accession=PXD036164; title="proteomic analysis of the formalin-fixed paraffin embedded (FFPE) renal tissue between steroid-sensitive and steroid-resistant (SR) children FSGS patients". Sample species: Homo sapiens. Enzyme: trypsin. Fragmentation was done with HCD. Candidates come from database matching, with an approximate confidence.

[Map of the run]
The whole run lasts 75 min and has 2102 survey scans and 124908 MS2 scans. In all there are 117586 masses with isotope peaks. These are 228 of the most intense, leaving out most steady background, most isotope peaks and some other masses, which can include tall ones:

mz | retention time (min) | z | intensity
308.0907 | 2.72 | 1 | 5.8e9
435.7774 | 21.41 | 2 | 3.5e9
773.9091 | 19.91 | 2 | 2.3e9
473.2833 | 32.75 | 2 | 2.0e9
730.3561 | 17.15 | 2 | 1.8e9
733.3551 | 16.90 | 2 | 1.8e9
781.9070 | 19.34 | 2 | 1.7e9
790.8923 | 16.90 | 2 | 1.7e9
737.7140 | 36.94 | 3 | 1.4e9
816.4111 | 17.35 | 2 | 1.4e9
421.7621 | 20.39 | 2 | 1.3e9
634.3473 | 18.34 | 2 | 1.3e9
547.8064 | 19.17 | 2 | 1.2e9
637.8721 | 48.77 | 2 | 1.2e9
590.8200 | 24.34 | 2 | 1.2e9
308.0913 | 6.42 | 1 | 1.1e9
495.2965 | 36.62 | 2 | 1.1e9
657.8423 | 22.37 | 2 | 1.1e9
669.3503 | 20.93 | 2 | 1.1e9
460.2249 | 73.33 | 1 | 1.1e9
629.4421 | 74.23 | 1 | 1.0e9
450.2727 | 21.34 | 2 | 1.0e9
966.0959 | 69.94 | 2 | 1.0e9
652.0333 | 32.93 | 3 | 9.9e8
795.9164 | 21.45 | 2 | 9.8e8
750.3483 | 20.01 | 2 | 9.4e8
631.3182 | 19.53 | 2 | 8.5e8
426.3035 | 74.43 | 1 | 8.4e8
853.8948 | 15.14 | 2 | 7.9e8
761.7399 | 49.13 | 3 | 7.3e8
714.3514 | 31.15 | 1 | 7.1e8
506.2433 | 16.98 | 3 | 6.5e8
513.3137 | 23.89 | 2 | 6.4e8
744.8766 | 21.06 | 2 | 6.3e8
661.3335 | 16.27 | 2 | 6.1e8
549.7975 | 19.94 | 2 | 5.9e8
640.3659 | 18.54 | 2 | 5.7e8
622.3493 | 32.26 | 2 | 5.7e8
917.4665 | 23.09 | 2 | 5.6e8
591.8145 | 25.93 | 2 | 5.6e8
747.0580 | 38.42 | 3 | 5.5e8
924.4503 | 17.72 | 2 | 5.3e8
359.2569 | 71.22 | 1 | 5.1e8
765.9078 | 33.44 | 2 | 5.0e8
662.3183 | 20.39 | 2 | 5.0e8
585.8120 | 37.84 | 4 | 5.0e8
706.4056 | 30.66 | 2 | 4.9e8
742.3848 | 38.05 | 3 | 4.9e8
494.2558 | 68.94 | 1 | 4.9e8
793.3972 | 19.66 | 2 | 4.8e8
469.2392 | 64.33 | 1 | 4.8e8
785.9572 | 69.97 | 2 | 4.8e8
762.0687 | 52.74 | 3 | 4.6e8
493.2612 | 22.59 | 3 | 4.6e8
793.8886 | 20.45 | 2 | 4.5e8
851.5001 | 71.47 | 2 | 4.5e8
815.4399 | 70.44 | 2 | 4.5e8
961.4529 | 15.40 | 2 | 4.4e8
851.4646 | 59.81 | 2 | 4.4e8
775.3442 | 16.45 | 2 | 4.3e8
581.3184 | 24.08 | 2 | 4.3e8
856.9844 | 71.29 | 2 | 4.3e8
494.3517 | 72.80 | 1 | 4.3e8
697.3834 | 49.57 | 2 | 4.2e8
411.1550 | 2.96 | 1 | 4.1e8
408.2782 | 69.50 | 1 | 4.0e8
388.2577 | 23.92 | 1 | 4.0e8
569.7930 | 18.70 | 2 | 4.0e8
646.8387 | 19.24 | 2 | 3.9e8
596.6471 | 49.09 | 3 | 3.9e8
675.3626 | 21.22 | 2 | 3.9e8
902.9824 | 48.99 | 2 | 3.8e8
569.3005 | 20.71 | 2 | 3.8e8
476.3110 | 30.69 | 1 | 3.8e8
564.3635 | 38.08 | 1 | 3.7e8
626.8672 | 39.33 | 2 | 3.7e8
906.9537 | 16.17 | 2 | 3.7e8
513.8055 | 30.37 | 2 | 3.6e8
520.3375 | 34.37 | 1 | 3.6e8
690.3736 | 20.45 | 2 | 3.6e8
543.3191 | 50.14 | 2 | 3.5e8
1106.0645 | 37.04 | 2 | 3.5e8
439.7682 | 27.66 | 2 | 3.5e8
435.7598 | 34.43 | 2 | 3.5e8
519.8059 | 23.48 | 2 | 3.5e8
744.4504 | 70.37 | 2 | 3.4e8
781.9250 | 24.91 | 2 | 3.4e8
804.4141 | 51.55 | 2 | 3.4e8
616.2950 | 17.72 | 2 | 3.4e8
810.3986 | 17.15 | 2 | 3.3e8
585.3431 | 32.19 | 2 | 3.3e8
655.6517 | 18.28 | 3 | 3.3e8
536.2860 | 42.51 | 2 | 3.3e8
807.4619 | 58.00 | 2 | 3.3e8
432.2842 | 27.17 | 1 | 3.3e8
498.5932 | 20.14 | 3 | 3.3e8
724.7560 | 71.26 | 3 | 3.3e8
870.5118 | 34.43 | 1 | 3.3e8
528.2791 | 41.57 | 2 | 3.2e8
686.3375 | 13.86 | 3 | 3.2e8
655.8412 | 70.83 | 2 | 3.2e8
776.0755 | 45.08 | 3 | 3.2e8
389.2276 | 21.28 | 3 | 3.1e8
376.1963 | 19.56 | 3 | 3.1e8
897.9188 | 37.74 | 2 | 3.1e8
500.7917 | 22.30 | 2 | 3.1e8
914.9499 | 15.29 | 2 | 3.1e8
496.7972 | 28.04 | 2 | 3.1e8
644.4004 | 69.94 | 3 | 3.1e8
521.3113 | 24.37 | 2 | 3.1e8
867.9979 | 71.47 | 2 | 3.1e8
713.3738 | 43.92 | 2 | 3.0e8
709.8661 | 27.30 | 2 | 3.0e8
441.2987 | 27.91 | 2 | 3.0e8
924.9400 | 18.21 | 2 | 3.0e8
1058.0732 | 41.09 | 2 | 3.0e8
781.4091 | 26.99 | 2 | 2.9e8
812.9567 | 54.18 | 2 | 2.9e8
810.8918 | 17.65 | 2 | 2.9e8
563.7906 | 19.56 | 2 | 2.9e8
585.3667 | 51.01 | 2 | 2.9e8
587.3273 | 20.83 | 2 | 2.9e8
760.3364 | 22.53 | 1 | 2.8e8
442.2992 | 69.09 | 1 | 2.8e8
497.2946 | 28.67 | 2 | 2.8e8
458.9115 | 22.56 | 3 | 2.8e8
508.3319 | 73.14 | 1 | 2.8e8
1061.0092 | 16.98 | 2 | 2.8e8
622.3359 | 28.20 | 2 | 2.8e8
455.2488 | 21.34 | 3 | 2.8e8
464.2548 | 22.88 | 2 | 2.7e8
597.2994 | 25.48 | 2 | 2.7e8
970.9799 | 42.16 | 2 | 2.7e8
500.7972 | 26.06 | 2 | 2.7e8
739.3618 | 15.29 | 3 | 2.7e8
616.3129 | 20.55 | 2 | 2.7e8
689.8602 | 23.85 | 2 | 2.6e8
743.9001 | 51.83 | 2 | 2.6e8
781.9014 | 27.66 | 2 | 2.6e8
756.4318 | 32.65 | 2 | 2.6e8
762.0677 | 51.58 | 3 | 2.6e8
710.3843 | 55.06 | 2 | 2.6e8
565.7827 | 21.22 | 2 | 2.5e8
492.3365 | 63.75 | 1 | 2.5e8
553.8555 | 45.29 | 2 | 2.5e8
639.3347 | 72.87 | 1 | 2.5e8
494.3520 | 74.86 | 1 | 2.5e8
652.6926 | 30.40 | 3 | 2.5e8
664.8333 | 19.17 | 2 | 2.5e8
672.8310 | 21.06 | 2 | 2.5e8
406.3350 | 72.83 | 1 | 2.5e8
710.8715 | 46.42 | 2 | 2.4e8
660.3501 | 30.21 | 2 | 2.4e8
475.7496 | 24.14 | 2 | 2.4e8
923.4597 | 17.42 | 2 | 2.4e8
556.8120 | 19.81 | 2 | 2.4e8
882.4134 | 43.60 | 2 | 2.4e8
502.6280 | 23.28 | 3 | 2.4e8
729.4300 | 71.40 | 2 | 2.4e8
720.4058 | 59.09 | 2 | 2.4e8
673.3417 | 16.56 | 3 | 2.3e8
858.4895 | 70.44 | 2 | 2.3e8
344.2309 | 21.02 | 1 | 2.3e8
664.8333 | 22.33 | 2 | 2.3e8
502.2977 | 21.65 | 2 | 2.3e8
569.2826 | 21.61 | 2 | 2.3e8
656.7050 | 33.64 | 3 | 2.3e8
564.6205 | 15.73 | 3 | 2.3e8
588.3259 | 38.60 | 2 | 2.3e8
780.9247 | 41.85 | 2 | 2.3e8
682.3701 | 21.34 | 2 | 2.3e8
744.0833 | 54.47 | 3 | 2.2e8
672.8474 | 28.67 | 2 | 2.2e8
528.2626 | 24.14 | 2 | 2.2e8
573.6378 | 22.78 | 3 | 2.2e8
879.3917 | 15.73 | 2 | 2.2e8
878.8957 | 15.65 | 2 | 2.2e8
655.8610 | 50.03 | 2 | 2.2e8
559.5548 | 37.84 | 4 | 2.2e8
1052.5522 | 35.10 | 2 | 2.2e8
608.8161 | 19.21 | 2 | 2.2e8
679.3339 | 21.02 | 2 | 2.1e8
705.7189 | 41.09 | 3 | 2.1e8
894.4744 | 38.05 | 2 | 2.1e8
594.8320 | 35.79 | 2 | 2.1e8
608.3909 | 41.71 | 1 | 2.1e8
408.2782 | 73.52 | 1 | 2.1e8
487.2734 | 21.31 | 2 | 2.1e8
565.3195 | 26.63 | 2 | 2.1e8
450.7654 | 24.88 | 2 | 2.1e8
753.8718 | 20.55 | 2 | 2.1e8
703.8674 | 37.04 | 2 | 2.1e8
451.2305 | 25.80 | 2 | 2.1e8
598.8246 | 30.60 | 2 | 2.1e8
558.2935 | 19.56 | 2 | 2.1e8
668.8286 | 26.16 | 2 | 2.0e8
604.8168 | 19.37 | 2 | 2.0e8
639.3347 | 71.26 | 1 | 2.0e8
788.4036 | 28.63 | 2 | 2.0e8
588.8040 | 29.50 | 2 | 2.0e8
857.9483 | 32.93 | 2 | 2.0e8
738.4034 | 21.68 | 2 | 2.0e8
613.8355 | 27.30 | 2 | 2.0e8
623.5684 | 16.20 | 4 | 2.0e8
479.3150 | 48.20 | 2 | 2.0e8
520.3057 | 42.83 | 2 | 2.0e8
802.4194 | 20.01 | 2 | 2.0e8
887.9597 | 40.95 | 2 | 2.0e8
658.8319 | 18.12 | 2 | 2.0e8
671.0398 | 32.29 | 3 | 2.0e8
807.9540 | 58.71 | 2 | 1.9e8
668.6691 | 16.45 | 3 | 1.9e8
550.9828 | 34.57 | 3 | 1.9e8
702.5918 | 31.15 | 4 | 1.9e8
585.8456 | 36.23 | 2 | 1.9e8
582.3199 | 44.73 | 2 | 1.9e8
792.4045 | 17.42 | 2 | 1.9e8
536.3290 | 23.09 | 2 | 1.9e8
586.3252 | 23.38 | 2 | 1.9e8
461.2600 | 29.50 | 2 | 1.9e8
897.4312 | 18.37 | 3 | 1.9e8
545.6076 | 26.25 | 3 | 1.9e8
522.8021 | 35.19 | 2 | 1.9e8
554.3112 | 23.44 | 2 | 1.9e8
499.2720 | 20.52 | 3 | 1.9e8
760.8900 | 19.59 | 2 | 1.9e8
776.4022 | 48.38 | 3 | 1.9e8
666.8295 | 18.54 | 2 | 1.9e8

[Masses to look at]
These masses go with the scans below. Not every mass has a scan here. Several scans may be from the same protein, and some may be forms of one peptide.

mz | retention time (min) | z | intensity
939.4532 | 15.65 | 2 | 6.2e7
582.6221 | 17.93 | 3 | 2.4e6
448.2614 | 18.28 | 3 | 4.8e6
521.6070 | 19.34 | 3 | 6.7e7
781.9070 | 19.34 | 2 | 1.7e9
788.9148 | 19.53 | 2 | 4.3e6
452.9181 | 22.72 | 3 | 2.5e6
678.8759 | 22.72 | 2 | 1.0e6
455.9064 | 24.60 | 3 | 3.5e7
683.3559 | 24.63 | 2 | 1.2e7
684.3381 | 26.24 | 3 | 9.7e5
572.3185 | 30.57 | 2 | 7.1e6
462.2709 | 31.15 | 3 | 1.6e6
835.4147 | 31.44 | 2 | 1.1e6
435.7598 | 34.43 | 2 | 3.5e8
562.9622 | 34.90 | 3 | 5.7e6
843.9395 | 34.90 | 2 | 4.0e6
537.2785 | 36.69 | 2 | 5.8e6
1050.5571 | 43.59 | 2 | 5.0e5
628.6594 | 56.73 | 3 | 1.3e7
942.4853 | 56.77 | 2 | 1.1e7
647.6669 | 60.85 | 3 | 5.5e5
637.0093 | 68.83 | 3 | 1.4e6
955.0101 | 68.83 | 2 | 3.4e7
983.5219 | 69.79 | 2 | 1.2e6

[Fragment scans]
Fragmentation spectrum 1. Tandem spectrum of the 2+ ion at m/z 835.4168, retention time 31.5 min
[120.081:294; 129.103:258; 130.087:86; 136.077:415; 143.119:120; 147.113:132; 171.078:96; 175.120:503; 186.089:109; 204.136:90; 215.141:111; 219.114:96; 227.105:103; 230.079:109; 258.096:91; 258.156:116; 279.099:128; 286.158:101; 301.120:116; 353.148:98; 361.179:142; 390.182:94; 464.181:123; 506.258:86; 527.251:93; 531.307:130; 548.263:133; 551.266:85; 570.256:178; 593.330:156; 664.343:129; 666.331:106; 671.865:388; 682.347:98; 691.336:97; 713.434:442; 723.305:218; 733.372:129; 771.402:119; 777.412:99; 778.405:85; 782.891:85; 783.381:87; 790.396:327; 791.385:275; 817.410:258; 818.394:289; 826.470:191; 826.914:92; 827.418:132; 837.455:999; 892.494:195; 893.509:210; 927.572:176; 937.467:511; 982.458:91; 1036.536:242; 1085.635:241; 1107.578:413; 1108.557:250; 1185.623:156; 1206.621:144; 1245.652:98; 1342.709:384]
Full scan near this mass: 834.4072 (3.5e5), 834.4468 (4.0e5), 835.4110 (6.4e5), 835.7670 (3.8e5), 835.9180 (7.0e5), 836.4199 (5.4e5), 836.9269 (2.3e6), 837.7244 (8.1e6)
Explained peaks:
ion	m/z
y1	147.113
y4	531.307
y6	733.372
y7	790.396
y8	937.467
y9	1036.536
y10	1107.578
b2	279.099
b4	464.181
y1-H2O	129.103
y1-NH3	130.087
immonium F	120.081
immonium Y	136.077
Likeliest peptide: YDGQVAVFGSDLQE(+14.02)K, 80%

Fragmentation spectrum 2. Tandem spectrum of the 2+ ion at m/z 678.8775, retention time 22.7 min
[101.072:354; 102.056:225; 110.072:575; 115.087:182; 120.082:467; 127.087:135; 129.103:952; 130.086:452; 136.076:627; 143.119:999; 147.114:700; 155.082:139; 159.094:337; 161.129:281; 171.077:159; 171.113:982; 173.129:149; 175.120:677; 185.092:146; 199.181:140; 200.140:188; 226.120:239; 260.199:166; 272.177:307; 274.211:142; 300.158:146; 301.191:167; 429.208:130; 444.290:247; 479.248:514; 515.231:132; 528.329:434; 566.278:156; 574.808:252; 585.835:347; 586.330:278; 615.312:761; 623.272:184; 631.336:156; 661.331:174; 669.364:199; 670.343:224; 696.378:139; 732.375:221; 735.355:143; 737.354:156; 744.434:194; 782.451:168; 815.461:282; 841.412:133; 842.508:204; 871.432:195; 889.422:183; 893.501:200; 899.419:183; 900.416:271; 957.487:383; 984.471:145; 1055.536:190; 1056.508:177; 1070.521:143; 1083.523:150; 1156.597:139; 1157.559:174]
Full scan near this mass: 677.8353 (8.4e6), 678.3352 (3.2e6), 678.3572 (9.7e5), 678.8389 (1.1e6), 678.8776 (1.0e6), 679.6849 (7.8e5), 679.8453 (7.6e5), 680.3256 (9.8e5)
Explained peaks:
ion	m/z
y1	147.114
y5	631.336
y6	744.434
y7	815.461
b2	171.113
b3	300.158
y1-H2O	129.103
y1-NH3	130.086
a2	143.119
immonium Q	101.072
immonium E	102.056
Likeliest peptide: VAEELALEQAK(+27.99)K, 90%

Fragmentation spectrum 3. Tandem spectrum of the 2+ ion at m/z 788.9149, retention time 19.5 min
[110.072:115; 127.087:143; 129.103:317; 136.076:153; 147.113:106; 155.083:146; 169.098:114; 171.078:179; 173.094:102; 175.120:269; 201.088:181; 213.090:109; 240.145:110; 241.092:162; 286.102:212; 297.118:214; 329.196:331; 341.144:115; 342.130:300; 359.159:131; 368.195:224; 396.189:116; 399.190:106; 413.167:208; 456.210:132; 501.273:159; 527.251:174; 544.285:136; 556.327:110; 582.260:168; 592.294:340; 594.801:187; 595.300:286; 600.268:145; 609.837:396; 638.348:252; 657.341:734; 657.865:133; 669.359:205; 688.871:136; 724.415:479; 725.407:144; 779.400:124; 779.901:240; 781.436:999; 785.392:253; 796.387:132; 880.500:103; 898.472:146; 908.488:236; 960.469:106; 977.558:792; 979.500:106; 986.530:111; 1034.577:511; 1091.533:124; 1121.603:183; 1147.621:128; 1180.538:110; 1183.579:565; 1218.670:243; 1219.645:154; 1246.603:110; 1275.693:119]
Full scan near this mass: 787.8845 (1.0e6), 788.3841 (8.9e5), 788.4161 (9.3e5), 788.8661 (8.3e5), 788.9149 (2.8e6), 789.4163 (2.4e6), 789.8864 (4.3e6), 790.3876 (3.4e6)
Explained peaks:
ion	m/z
y1	175.120
y3	329.196
y6	556.327
y8	724.415
y9	781.436
y10	880.500
y11	977.558
y12	1034.577
y13	1121.603
y14	1218.670
y14^2	609.837
y15	1275.693
y15^2	638.348
y16^2	688.871
b2	201.088
b4	359.159
b5	456.210
b7	600.268
b9	796.387
b4-H2O	341.144
b7-H2O	582.260
a2	173.094
precursor-H2O^2	779.901
GP-CO internal	127.087
GP internal	155.083
PA internal	169.098
E(+14.02)TGP internal	399.190
Likeliest peptide: GE(+14.02)TGPSGPVGPAGAVGPR, 90%

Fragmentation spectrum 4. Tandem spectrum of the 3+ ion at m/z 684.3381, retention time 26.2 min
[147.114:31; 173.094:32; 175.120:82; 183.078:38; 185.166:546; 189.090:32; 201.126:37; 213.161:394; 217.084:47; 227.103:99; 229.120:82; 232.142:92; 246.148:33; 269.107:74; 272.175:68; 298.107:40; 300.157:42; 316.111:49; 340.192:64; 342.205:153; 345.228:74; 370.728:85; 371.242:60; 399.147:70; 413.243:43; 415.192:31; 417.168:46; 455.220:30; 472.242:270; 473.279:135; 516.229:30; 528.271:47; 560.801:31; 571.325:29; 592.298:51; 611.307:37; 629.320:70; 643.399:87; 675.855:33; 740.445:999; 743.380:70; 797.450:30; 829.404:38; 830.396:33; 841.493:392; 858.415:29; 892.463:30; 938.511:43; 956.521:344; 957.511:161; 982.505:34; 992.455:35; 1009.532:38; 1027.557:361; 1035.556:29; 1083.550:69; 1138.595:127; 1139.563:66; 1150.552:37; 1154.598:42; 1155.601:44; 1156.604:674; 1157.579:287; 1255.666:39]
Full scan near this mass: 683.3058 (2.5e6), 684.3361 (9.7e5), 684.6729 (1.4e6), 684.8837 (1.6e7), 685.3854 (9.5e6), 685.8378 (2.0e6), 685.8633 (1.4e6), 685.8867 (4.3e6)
Explained peaks:
ion	m/z
y1	175.120
y3	345.228
y5	571.325
y8	982.505
y9	1083.550
y10	1154.598
b2	269.107
y4-NH3^2	229.120
y10+i	1155.601
Likeliest peptide: MHATGYVHATFYTPEGLR, 90%

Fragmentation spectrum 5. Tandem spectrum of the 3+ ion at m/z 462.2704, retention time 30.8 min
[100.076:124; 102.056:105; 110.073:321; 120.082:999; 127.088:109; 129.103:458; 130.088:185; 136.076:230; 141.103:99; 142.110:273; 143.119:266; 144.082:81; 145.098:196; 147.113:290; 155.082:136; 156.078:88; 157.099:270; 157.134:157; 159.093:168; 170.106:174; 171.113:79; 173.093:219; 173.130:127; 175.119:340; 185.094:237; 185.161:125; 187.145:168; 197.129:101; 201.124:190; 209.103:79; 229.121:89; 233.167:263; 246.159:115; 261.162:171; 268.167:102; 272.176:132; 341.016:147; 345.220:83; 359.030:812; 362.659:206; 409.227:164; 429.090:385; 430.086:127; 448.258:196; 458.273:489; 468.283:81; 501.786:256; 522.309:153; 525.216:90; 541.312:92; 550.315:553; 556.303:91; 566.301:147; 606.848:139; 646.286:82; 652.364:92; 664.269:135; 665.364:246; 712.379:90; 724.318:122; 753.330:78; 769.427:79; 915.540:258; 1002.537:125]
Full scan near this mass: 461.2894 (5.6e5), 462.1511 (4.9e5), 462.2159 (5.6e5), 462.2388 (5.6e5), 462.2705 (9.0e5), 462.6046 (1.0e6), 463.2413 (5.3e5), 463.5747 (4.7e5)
Explained peaks:
ion	m/z
y1	147.113
y4	448.258
y8	915.540
y8^2	458.273
y9^2	501.786
y10^2	550.315
y11^2	606.848
b2	173.093
y1-H2O	129.103
y1-NH3	130.088
y10-H2O^2	541.312
b2-H2O	155.082
b3-H2O	268.167
a2	145.098
PDK(+14.02)L internal	468.283
immonium F	120.082
Likeliest peptide: ATLPSPDK(+14.02)LPGFK, 45%; alternatively ATLPSPD(+14.02)KLPGFK, 40%

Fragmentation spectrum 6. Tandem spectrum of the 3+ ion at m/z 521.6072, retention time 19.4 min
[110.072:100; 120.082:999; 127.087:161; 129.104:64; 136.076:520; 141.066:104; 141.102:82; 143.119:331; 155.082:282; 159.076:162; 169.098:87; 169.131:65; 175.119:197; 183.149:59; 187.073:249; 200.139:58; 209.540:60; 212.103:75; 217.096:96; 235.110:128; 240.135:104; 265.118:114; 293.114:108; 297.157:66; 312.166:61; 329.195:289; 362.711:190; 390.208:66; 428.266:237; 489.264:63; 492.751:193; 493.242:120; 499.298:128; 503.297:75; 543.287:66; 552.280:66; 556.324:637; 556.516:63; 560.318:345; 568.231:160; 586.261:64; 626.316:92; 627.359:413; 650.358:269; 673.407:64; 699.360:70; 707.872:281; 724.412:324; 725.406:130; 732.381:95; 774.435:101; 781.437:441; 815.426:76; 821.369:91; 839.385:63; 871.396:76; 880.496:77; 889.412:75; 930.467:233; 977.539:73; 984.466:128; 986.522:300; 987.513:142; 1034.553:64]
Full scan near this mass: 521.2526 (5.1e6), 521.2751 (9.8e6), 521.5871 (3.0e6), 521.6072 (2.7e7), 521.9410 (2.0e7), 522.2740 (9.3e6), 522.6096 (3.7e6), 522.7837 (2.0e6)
Relative to scan 3, the neutral mass is about 14.02 Da lighter. The peaks in common include scan 3's y1, y3, y6, y8, y9, y10 and y11. Shifted by that mass: scan 3's b2 to 187.073.
Explained peaks:
ion	m/z
y1	175.119
y3	329.195
y4	428.266
y5	499.298
y6	556.324
y7	627.359
y8	724.412
y8^2	362.711
y9	781.437
y10	880.496
y11	977.539
b2	187.073
b10	839.385
y3-NH3	312.166
b7-H2O	568.231
b10-H2O	821.369
a2	159.076
PAGA internal	297.157
Likeliest peptide: GETGPSGPVGPAGAVGPR, 99%

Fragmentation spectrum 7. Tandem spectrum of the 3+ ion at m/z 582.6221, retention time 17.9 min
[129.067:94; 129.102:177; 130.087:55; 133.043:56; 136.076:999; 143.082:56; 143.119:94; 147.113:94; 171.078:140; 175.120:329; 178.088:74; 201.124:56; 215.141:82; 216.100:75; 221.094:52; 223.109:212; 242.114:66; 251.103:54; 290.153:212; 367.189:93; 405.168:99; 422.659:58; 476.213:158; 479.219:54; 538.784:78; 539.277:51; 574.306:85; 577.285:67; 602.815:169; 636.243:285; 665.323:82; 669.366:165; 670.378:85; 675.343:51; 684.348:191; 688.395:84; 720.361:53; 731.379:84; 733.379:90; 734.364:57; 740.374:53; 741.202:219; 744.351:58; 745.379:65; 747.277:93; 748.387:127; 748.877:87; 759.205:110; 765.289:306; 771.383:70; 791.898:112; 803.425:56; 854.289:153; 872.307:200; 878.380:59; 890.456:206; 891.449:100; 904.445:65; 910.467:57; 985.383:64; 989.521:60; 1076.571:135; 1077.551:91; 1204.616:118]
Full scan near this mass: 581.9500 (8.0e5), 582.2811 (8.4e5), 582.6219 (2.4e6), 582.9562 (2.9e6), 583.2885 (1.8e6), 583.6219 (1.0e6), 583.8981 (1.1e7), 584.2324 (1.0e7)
Explained peaks:
ion	m/z
y1	175.120
y5	688.395
y6	803.425
y7	890.456
y8	989.521
y9	1076.571
y9^2	538.784
y10^2	574.306
y11	1204.616
y11^2	602.815
y12^2	684.348
y14^2	748.387
y15^2	791.898
b2	251.103
y5-H2O	670.378
y12-H2O^2	675.343
a2	223.109
GA internal	129.067
SGA internal	216.100
YG internal	221.094
immonium Y	136.076
Likeliest peptide: YSGAYGASVSDEELK(+14.02)R, 50%; alternatively YSGAYGASVSDEE(+14.02)LKR, 15%; alternatively YSGAYGASVSDE(+14.02)ELKR, 15%

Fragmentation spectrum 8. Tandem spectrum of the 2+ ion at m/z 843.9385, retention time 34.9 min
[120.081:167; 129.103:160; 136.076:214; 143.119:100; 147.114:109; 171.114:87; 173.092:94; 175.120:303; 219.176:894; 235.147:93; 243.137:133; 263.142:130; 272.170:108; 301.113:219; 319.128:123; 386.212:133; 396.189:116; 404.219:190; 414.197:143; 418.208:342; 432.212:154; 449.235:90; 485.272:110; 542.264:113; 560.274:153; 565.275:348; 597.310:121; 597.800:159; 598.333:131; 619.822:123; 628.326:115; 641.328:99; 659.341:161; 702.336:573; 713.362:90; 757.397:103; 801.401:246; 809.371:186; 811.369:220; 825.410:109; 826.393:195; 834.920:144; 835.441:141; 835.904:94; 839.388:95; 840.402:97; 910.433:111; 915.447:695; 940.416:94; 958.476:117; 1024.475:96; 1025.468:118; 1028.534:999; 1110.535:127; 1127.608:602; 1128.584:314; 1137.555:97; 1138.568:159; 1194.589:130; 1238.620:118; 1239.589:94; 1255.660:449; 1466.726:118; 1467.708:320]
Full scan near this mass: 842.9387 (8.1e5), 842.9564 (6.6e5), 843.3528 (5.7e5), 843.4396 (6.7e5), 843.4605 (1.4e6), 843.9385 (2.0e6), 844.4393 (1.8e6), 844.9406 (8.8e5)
Explained peaks:
ion	m/z
y1	175.120
y4	418.208
y5	565.275
y6	702.336
y7	801.401
y8	915.447
y9	1028.534
y10	1127.608
y11	1255.660
y11^2	628.326
b4	319.128
b5	432.212
b6	560.274
b7	659.341
y11-NH3	1238.620
y11-NH3^2	619.822
b4-H2O	301.113
b5-H2O	414.197
b6-H2O	542.264
b7-H2O	641.328
a5	404.219
precursor-H2O^2	834.920
GL-CO internal	143.119
GL internal	171.114
immonium F	120.081
Likeliest peptide: SSSGLQVLNVHFGGER, 99%

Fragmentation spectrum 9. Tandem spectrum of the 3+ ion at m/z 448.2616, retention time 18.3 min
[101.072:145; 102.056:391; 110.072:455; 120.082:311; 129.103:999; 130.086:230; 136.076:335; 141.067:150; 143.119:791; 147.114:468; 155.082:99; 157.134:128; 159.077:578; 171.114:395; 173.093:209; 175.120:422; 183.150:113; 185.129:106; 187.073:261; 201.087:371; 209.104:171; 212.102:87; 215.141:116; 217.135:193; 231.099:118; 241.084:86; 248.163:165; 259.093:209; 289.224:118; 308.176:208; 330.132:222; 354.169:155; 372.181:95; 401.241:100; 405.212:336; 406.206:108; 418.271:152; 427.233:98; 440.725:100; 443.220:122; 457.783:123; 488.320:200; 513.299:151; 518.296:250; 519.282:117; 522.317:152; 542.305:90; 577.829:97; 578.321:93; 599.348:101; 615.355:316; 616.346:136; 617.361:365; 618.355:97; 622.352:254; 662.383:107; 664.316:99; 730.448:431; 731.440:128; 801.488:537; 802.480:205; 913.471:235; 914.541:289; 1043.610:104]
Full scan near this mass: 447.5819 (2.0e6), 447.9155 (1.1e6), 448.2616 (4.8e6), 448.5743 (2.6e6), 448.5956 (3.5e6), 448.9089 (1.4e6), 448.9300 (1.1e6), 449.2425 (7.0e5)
Relative to scan 2, this peptide measures about 13.98 Da lighter. Recurring here: scan 2's b2 and y1. Moved by the same mass: scan 2's y5 to 617.361, y6 to 730.448, y7 to 801.488.
Explained peaks:
ion	m/z
y1	147.114
y2	289.224
y4	488.320
y5	617.361
y6	730.448
y7	801.488
y7^2	401.241
y8^2	457.783
y9	1043.610
y9^2	522.317
y11^2	622.352
b2	171.114
y1-H2O	129.103
y1-NH3	130.086
y5-H2O	599.348
y9-H2O^2	513.299
y10-H2O^2	577.829
y10-NH3^2	578.321
a2	143.119
AEE internal	330.132
immonium Q	101.072
immonium E	102.056
Likeliest peptide: VAEELALEQAK(+14.02)K, 90%

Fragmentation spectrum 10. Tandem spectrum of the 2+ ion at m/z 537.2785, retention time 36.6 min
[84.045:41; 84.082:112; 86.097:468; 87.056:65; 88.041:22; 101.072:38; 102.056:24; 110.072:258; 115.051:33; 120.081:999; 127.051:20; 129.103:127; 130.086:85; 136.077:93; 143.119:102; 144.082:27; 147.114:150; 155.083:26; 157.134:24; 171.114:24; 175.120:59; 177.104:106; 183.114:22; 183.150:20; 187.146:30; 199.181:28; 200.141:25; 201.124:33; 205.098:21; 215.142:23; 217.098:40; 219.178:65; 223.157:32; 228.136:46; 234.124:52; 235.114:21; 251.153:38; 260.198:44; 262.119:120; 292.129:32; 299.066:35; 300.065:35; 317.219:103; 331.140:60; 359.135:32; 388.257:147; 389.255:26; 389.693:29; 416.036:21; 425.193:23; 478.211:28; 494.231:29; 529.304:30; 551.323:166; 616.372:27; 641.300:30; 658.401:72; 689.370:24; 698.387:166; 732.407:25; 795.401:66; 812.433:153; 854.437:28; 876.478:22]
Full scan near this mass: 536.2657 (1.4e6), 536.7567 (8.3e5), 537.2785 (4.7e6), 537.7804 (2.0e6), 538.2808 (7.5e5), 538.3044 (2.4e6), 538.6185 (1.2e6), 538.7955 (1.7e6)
Explained peaks:
ion	m/z
y1	147.114
y2	260.198
y3	317.219
y4	388.257
y5	551.323
y6	698.387
y7	812.433
b2	115.051
b3	262.119
y1-H2O	129.103
y1-NH3	130.086
y7-NH3	795.401
b4-NH3	359.135
a2	87.056
a3	234.124
GL-CO internal	143.119
GL internal	171.114
GF-CO internal	177.104
GF internal	205.098
YAG internal	292.129
immonium K-NH3	84.082
immonium L/I	86.097
immonium F	120.081
immonium Y	136.077
Likeliest peptide: GGFNFYAGLK, 99%

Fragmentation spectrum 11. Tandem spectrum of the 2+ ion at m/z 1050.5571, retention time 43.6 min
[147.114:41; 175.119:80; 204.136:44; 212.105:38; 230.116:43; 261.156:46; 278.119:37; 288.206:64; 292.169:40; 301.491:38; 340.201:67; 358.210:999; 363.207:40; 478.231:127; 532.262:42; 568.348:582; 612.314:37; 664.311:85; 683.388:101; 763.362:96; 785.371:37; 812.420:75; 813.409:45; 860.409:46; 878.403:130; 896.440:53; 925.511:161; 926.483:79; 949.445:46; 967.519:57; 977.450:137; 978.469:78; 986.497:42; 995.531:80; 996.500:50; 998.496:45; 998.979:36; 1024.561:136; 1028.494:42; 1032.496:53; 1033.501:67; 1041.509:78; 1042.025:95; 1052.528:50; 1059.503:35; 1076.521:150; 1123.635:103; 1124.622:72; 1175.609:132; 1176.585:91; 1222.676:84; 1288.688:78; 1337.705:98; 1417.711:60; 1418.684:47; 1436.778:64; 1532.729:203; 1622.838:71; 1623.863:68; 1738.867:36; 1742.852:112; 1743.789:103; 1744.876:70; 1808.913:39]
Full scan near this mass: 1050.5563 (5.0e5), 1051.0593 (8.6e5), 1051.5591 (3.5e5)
Explained peaks:
ion	m/z
y1	147.114
y2	204.136
y3	261.156
y4	358.210
y6	568.348
y8	812.420
y9	925.511
y10	1024.561
y11	1123.635
y13	1337.705
y14	1436.778
y16	1622.838
y18	1808.913
y19^2	986.497
b2	292.169
b3	363.207
b4	478.231
b7	763.362
b8	878.403
b9	977.450
b10	1076.521
b11	1175.609
b12	1288.688
b13	1417.711
b14	1532.729
b16	1742.852
y4-H2O	340.201
y18-NH3^2	896.440
b10-NH3	1059.503
precursor-NH3^2	1042.025
PGG internal	212.105
Likeliest peptide: KYADGEVDVVVLEDPLPGGK, 99%

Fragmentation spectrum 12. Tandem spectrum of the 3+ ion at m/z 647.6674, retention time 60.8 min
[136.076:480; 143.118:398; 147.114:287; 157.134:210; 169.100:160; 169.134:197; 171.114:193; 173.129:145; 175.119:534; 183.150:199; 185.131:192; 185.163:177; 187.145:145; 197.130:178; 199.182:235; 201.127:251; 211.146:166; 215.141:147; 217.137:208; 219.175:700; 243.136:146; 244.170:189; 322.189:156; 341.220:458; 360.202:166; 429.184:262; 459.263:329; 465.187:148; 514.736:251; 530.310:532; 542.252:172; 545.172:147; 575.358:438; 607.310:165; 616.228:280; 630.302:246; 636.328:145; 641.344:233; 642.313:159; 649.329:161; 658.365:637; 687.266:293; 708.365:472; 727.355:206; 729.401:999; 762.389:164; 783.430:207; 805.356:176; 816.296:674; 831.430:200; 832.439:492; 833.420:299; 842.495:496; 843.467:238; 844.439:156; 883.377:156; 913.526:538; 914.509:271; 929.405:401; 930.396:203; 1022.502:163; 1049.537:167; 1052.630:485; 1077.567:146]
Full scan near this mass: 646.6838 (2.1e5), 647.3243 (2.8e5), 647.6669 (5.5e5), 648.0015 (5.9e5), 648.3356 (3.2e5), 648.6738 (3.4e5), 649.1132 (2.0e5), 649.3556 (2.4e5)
Explained peaks:
ion	m/z
y1	175.119
y3	360.202
y4	459.263
y5	530.310
y6	658.365
y7	729.401
y8	842.495
y9	913.526
b5	616.228
b6	687.266
b7	816.296
y6-NH3	641.344
Likeliest peptide: (+57.02)-NEEDAAELVALAQAVNAR, 30%; alternatively NE(+57.02)EDAAELVALAQAVNAR, 15%; alternatively NEE(+57.02)DAAELVALAQAVNAR, 10%; alternatively NEED(+57.02)AAELVALAQAVNAR, 10%

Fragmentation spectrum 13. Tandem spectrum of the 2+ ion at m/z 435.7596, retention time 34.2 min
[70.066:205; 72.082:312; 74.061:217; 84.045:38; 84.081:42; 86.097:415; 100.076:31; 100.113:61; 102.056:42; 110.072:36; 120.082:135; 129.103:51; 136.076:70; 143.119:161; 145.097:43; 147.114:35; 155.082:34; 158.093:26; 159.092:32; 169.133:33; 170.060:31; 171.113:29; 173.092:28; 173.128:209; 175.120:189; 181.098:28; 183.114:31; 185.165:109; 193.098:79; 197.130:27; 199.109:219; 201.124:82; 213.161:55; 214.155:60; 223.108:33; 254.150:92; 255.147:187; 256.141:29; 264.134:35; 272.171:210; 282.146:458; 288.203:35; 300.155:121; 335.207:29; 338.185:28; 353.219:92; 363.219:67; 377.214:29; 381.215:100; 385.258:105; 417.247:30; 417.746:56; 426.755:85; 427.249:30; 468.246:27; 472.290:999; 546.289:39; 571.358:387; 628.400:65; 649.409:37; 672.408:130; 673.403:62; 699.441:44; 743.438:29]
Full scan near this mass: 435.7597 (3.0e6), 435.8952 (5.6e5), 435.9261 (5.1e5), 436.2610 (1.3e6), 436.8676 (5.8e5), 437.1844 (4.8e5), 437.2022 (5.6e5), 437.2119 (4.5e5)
Explained peaks: none
Likeliest peptide: unidentified

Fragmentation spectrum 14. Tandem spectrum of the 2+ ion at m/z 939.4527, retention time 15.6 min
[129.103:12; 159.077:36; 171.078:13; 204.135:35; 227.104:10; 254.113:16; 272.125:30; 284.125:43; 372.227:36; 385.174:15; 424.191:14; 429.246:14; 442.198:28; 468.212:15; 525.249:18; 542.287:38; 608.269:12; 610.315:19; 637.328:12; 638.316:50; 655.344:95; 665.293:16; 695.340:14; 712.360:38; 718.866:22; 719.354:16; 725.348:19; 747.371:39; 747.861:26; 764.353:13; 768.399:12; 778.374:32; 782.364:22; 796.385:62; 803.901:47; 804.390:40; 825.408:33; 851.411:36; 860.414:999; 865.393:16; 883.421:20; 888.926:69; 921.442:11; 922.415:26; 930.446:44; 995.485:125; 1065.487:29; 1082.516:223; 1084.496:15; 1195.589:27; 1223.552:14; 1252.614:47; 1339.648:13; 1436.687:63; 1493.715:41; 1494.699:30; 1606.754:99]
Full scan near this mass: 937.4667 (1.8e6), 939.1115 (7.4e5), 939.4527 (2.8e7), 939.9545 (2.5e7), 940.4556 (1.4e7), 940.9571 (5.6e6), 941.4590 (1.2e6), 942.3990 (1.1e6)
Explained peaks:
ion	m/z
y2	204.135
y4	372.227
y5	429.246
y6	542.287
y7	655.344
y8	712.360
y9	825.408
y11	995.485
y12	1082.516
y13	1195.589
y14	1252.614
y15	1339.648
y16	1436.687
y16^2	718.866
y17	1493.715
y17^2	747.371
y18	1606.754
y18^2	803.901
y19^2	860.414
y20^2	888.926
b2	159.077
b3	272.125
b4	385.174
b5	442.198
b9	796.385
b10	883.421
b14	1223.552
y1-H2O	129.103
y7-NH3	638.316
y8-NH3	695.340
y10-NH3	921.442
y12-NH3	1065.487
y19-H2O^2	851.411
b3-H2O	254.113
b7-H2O	608.269
b8-H2O	665.293
b9-H2O	778.374
b10-H2O	865.393
b11-H2O	922.415
precursor-H2O^2	930.446
GP(+15.99) internal	171.078
P(+15.99)P(+15.99) internal	227.104
GP(+15.99)P(+15.99) internal	284.125
P(+15.99)P(+15.99)GPS internal	468.212
Likeliest peptide: TGP(+15.99)P(+15.99)GPSGISGP(+15.99)P(+15.99)GP(+15.99)P(+15.99)GPAGK, 75%

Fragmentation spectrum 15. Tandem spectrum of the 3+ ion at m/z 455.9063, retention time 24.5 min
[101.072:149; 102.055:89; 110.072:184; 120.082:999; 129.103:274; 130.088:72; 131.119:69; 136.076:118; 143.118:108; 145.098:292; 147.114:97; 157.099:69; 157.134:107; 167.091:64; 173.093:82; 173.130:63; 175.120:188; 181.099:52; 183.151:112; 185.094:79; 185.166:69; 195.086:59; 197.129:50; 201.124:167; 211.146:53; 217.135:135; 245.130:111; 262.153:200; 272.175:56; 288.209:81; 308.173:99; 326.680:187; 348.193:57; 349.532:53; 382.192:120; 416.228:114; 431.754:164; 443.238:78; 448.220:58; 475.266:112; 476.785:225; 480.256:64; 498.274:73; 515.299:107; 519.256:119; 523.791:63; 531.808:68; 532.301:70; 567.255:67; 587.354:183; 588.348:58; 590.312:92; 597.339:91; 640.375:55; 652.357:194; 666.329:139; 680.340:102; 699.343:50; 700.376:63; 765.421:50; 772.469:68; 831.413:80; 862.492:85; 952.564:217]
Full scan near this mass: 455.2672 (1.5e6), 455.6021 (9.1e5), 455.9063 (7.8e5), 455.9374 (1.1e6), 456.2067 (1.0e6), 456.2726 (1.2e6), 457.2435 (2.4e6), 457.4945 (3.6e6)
Explained peaks:
ion	m/z
y1	175.120
y2	272.175
y4	416.228
y5	515.299
y6	652.357
y6^2	326.680
y8	862.492
y8^2	431.754
y9^2	475.266
y10^2	523.791
y10^3	349.532
b10^2	519.256
y5-NH3	498.274
immonium H	110.072
immonium F	120.082
Likeliest peptide: GDFPSPIHVSGPR, 99%

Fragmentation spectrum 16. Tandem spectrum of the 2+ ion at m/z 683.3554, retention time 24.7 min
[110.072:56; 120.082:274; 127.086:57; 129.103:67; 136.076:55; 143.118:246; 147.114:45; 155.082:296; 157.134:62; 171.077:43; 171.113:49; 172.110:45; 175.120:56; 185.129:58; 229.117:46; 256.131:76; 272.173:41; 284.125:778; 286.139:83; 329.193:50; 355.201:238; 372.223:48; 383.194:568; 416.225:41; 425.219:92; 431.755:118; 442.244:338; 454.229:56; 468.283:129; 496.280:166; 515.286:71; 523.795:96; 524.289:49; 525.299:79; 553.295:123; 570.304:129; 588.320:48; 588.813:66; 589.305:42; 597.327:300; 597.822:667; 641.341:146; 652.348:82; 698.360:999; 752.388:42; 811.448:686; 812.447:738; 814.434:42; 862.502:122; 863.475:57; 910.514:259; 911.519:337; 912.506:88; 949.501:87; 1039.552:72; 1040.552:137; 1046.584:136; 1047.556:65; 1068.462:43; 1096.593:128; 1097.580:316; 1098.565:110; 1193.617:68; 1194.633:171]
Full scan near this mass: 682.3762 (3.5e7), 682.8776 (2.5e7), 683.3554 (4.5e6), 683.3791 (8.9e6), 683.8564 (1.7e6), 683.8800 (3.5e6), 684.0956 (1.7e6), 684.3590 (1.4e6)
The same neutral mass as scan 15, at another charge and at about the same time. The peaks in common include scan 15's y1, y2, y4, y5, y6, y8, y8^2 and y10^2.
Explained peaks:
ion	m/z
y1	175.120
y2	272.173
y3	329.193
y4	416.225
y5	515.286
y6	652.348
y8	862.502
y8^2	431.755
y10	1046.584
y10^2	523.795
y11^2	597.327
y11-H2O^2	588.320
y11-NH3^2	588.813
immonium H	110.072
immonium F	120.082
Likeliest peptide: GDFPSPIHVSGPR, 90%

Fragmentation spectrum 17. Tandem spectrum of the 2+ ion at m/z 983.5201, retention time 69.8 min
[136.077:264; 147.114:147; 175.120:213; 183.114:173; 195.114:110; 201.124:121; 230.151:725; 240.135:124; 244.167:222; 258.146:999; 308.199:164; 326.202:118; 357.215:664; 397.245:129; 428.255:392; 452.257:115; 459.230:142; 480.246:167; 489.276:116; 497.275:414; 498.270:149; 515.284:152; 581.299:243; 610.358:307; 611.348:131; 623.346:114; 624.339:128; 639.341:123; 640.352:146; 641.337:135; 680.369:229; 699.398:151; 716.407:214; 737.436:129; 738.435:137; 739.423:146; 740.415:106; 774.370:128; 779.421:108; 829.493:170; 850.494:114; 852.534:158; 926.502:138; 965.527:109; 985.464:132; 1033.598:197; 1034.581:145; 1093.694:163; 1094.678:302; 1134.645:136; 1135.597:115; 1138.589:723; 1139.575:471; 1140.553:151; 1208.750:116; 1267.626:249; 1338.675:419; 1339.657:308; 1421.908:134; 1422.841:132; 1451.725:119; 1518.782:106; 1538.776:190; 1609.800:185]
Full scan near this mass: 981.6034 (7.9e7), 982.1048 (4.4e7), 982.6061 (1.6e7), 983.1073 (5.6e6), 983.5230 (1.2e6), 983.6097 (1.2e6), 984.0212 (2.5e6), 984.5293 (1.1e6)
Explained peaks:
ion	m/z
y1	147.114
y4	480.246
y5	581.299
y6	680.369
y7	779.421
y8	926.502
y10	1138.589
y11	1267.626
y12	1338.675
y13	1451.725
y14	1538.776
y15	1609.800
b2	258.146
b3	357.215
b4	428.255
b5	515.284
b7	699.398
y2-NH3	201.124
b2-H2O	240.135
b5-H2O	497.275
b6-H2O	610.358
a2	230.151
Likeliest peptide: (+57.02)-SLVASLAEPDFVVTDFAK, 75%

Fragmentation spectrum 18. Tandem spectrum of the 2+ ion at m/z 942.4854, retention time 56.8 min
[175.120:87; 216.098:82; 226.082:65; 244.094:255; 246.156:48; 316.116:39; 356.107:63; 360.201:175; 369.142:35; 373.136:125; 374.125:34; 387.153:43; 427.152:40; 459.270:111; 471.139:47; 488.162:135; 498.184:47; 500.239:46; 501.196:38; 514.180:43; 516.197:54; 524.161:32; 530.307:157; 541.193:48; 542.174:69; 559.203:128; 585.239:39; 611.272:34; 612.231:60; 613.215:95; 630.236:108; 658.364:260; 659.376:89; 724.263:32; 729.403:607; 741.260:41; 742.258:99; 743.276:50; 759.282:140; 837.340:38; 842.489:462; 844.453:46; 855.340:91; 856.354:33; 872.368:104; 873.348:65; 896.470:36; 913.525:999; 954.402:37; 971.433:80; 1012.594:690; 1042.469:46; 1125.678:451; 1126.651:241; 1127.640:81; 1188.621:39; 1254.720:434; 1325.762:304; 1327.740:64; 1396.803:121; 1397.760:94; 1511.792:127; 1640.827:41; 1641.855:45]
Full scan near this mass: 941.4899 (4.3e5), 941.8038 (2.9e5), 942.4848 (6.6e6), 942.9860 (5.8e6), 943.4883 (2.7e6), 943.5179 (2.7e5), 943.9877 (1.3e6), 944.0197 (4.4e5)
Explained peaks:
ion	m/z
y1	175.120
y2	246.156
y3	360.201
y4	459.270
y5	530.307
y6	658.364
y7	729.403
y8	842.489
y9	913.525
y10	1012.594
y11	1125.678
y12	1254.720
y13	1325.762
y14	1396.803
b2	244.094
b3	373.136
b4	488.162
b5	559.203
b6	630.236
b7	759.282
b8	872.368
b9	971.433
b10	1042.469
b2-H2O	226.082
b3-NH3	356.107
b4-NH3	471.139
b5-H2O	541.193
b5-NH3	542.174
b6-H2O	612.231
b6-NH3	613.215
b7-NH3	742.258
b8-NH3	855.340
b9-NH3	954.402
a2	216.098
EDA internal	316.116
EDAA internal	387.153
Likeliest peptide: NEEDAAELVALAQAVNAR, 99%

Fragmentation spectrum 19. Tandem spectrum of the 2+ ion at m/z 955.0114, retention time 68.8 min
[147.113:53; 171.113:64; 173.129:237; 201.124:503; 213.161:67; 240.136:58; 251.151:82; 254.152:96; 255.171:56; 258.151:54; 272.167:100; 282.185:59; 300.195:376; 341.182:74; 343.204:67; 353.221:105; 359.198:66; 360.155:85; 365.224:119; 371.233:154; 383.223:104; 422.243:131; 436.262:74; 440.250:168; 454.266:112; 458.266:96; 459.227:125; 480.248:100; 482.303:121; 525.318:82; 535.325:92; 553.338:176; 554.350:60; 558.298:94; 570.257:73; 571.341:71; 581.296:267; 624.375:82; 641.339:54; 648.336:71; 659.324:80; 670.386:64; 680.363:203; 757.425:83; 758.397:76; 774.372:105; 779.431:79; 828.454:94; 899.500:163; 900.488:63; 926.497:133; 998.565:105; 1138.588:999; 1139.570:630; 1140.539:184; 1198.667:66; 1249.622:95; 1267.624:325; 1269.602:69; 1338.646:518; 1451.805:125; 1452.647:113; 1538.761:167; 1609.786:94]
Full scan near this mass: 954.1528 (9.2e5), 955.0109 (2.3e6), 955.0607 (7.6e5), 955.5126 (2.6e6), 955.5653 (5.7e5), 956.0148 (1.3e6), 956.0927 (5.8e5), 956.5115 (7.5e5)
Explained peaks:
ion	m/z
y1	147.113
y3	365.224
y4	480.248
y5	581.296
y6	680.363
y7	779.431
y8	926.497
y10	1138.588
y11	1267.624
y12	1338.646
y14	1538.761
y15	1609.786
b2	201.124
b3	300.195
b4	371.233
b5	458.266
b6	571.341
y11-H2O	1249.622
b3-H2O	282.185
b4-H2O	353.221
b5-H2O	440.250
b6-H2O	553.338
b7-H2O	624.375
a2	173.129
VA internal	171.113
LV internal	213.161
PDF internal	360.155
PDFV internal	459.227
PDFVV internal	558.298
Likeliest peptide: SLVASLAEPDFVVTDFAK, 99%

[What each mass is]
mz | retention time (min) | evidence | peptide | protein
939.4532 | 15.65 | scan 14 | TGP(+15.99)P(+15.99)GPSGISGP(+15.99)P(+15.99)GP(+15.99)P(+15.99)GPAGK (uncertain) | COL1A2, if the peptide is right
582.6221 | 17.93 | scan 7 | YSGAYGASVSDEELK(+14.02)R (site uncertain) | CHCHD3
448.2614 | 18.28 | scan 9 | VAEELALEQAK(+14.02)K | CHCHD3
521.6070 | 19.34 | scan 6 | GETGPSGPVGPAGAVGPR | COL1A2
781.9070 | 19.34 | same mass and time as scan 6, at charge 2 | GETGPSGPVGPAGAVGPR | COL1A2
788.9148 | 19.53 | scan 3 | GE(+14.02)TGPSGPVGPAGAVGPR | COL1A2
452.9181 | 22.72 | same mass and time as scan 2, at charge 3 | VAEELALEQAK(+27.99)K | CHCHD3
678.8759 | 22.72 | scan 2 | VAEELALEQAK(+27.99)K | CHCHD3
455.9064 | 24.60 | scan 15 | GDFPSPIHVSGPR | AOC1
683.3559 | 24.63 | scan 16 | GDFPSPIHVSGPR | AOC1
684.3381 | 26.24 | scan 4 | MHATGYVHATFYTPEGLR | AOC1
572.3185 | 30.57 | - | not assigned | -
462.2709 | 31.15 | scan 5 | ATLPSPDK(+14.02)LPGFK (site uncertain) | UBA1
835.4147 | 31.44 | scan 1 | YDGQVAVFGSDLQE(+14.02)K (uncertain) | UBA1, if the peptide is right
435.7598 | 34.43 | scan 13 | not assigned | -
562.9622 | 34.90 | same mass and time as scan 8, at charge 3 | SSSGLQVLNVHFGGER | AOC1
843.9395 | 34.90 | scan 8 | SSSGLQVLNVHFGGER | AOC1
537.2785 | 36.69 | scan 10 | GGFNFYAGLK | AOC1
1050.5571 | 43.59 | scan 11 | KYADGEVDVVVLEDPLPGGK | AOC1
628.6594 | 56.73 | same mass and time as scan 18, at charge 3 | NEEDAAELVALAQAVNAR | UBA1
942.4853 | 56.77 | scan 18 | NEEDAAELVALAQAVNAR | UBA1
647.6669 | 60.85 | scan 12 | (+57.02)-NEEDAAELVALAQAVNAR (only a guess) | UBA1, if the peptide is right
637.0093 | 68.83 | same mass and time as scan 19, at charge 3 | SLVASLAEPDFVVTDFAK | UBA1
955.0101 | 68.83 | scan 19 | SLVASLAEPDFVVTDFAK | UBA1
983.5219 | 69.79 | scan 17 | (+57.02)-SLVASLAEPDFVVTDFAK (uncertain) | UBA1, if the peptide is right

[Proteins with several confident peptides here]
- Scans 2, 7 and 9: 2 peptides of MICOS complex subunit MIC19 (CHCHD3, Q9NX63). These scans cover residues 49-64 and 66-77 of its 227 residues.
- Scans 4, 8, 10, 11, 15 and 16: 5 peptides of Diamine oxidase [copper-containing] (AOC1, P19801). These scans cover residues 252-271, 289-301, 330-345, 437-446 and 479-496 of its 751 residues.
- Scans 5, 18 and 19: 3 peptides of Ubiquitin-like modifier-activating enzyme 1 (UBA1, P22314). These scans cover residues 305-322, 351-368 and 831-843 of its 1058 residues. Scans 1, 12 and 17 may belong here too.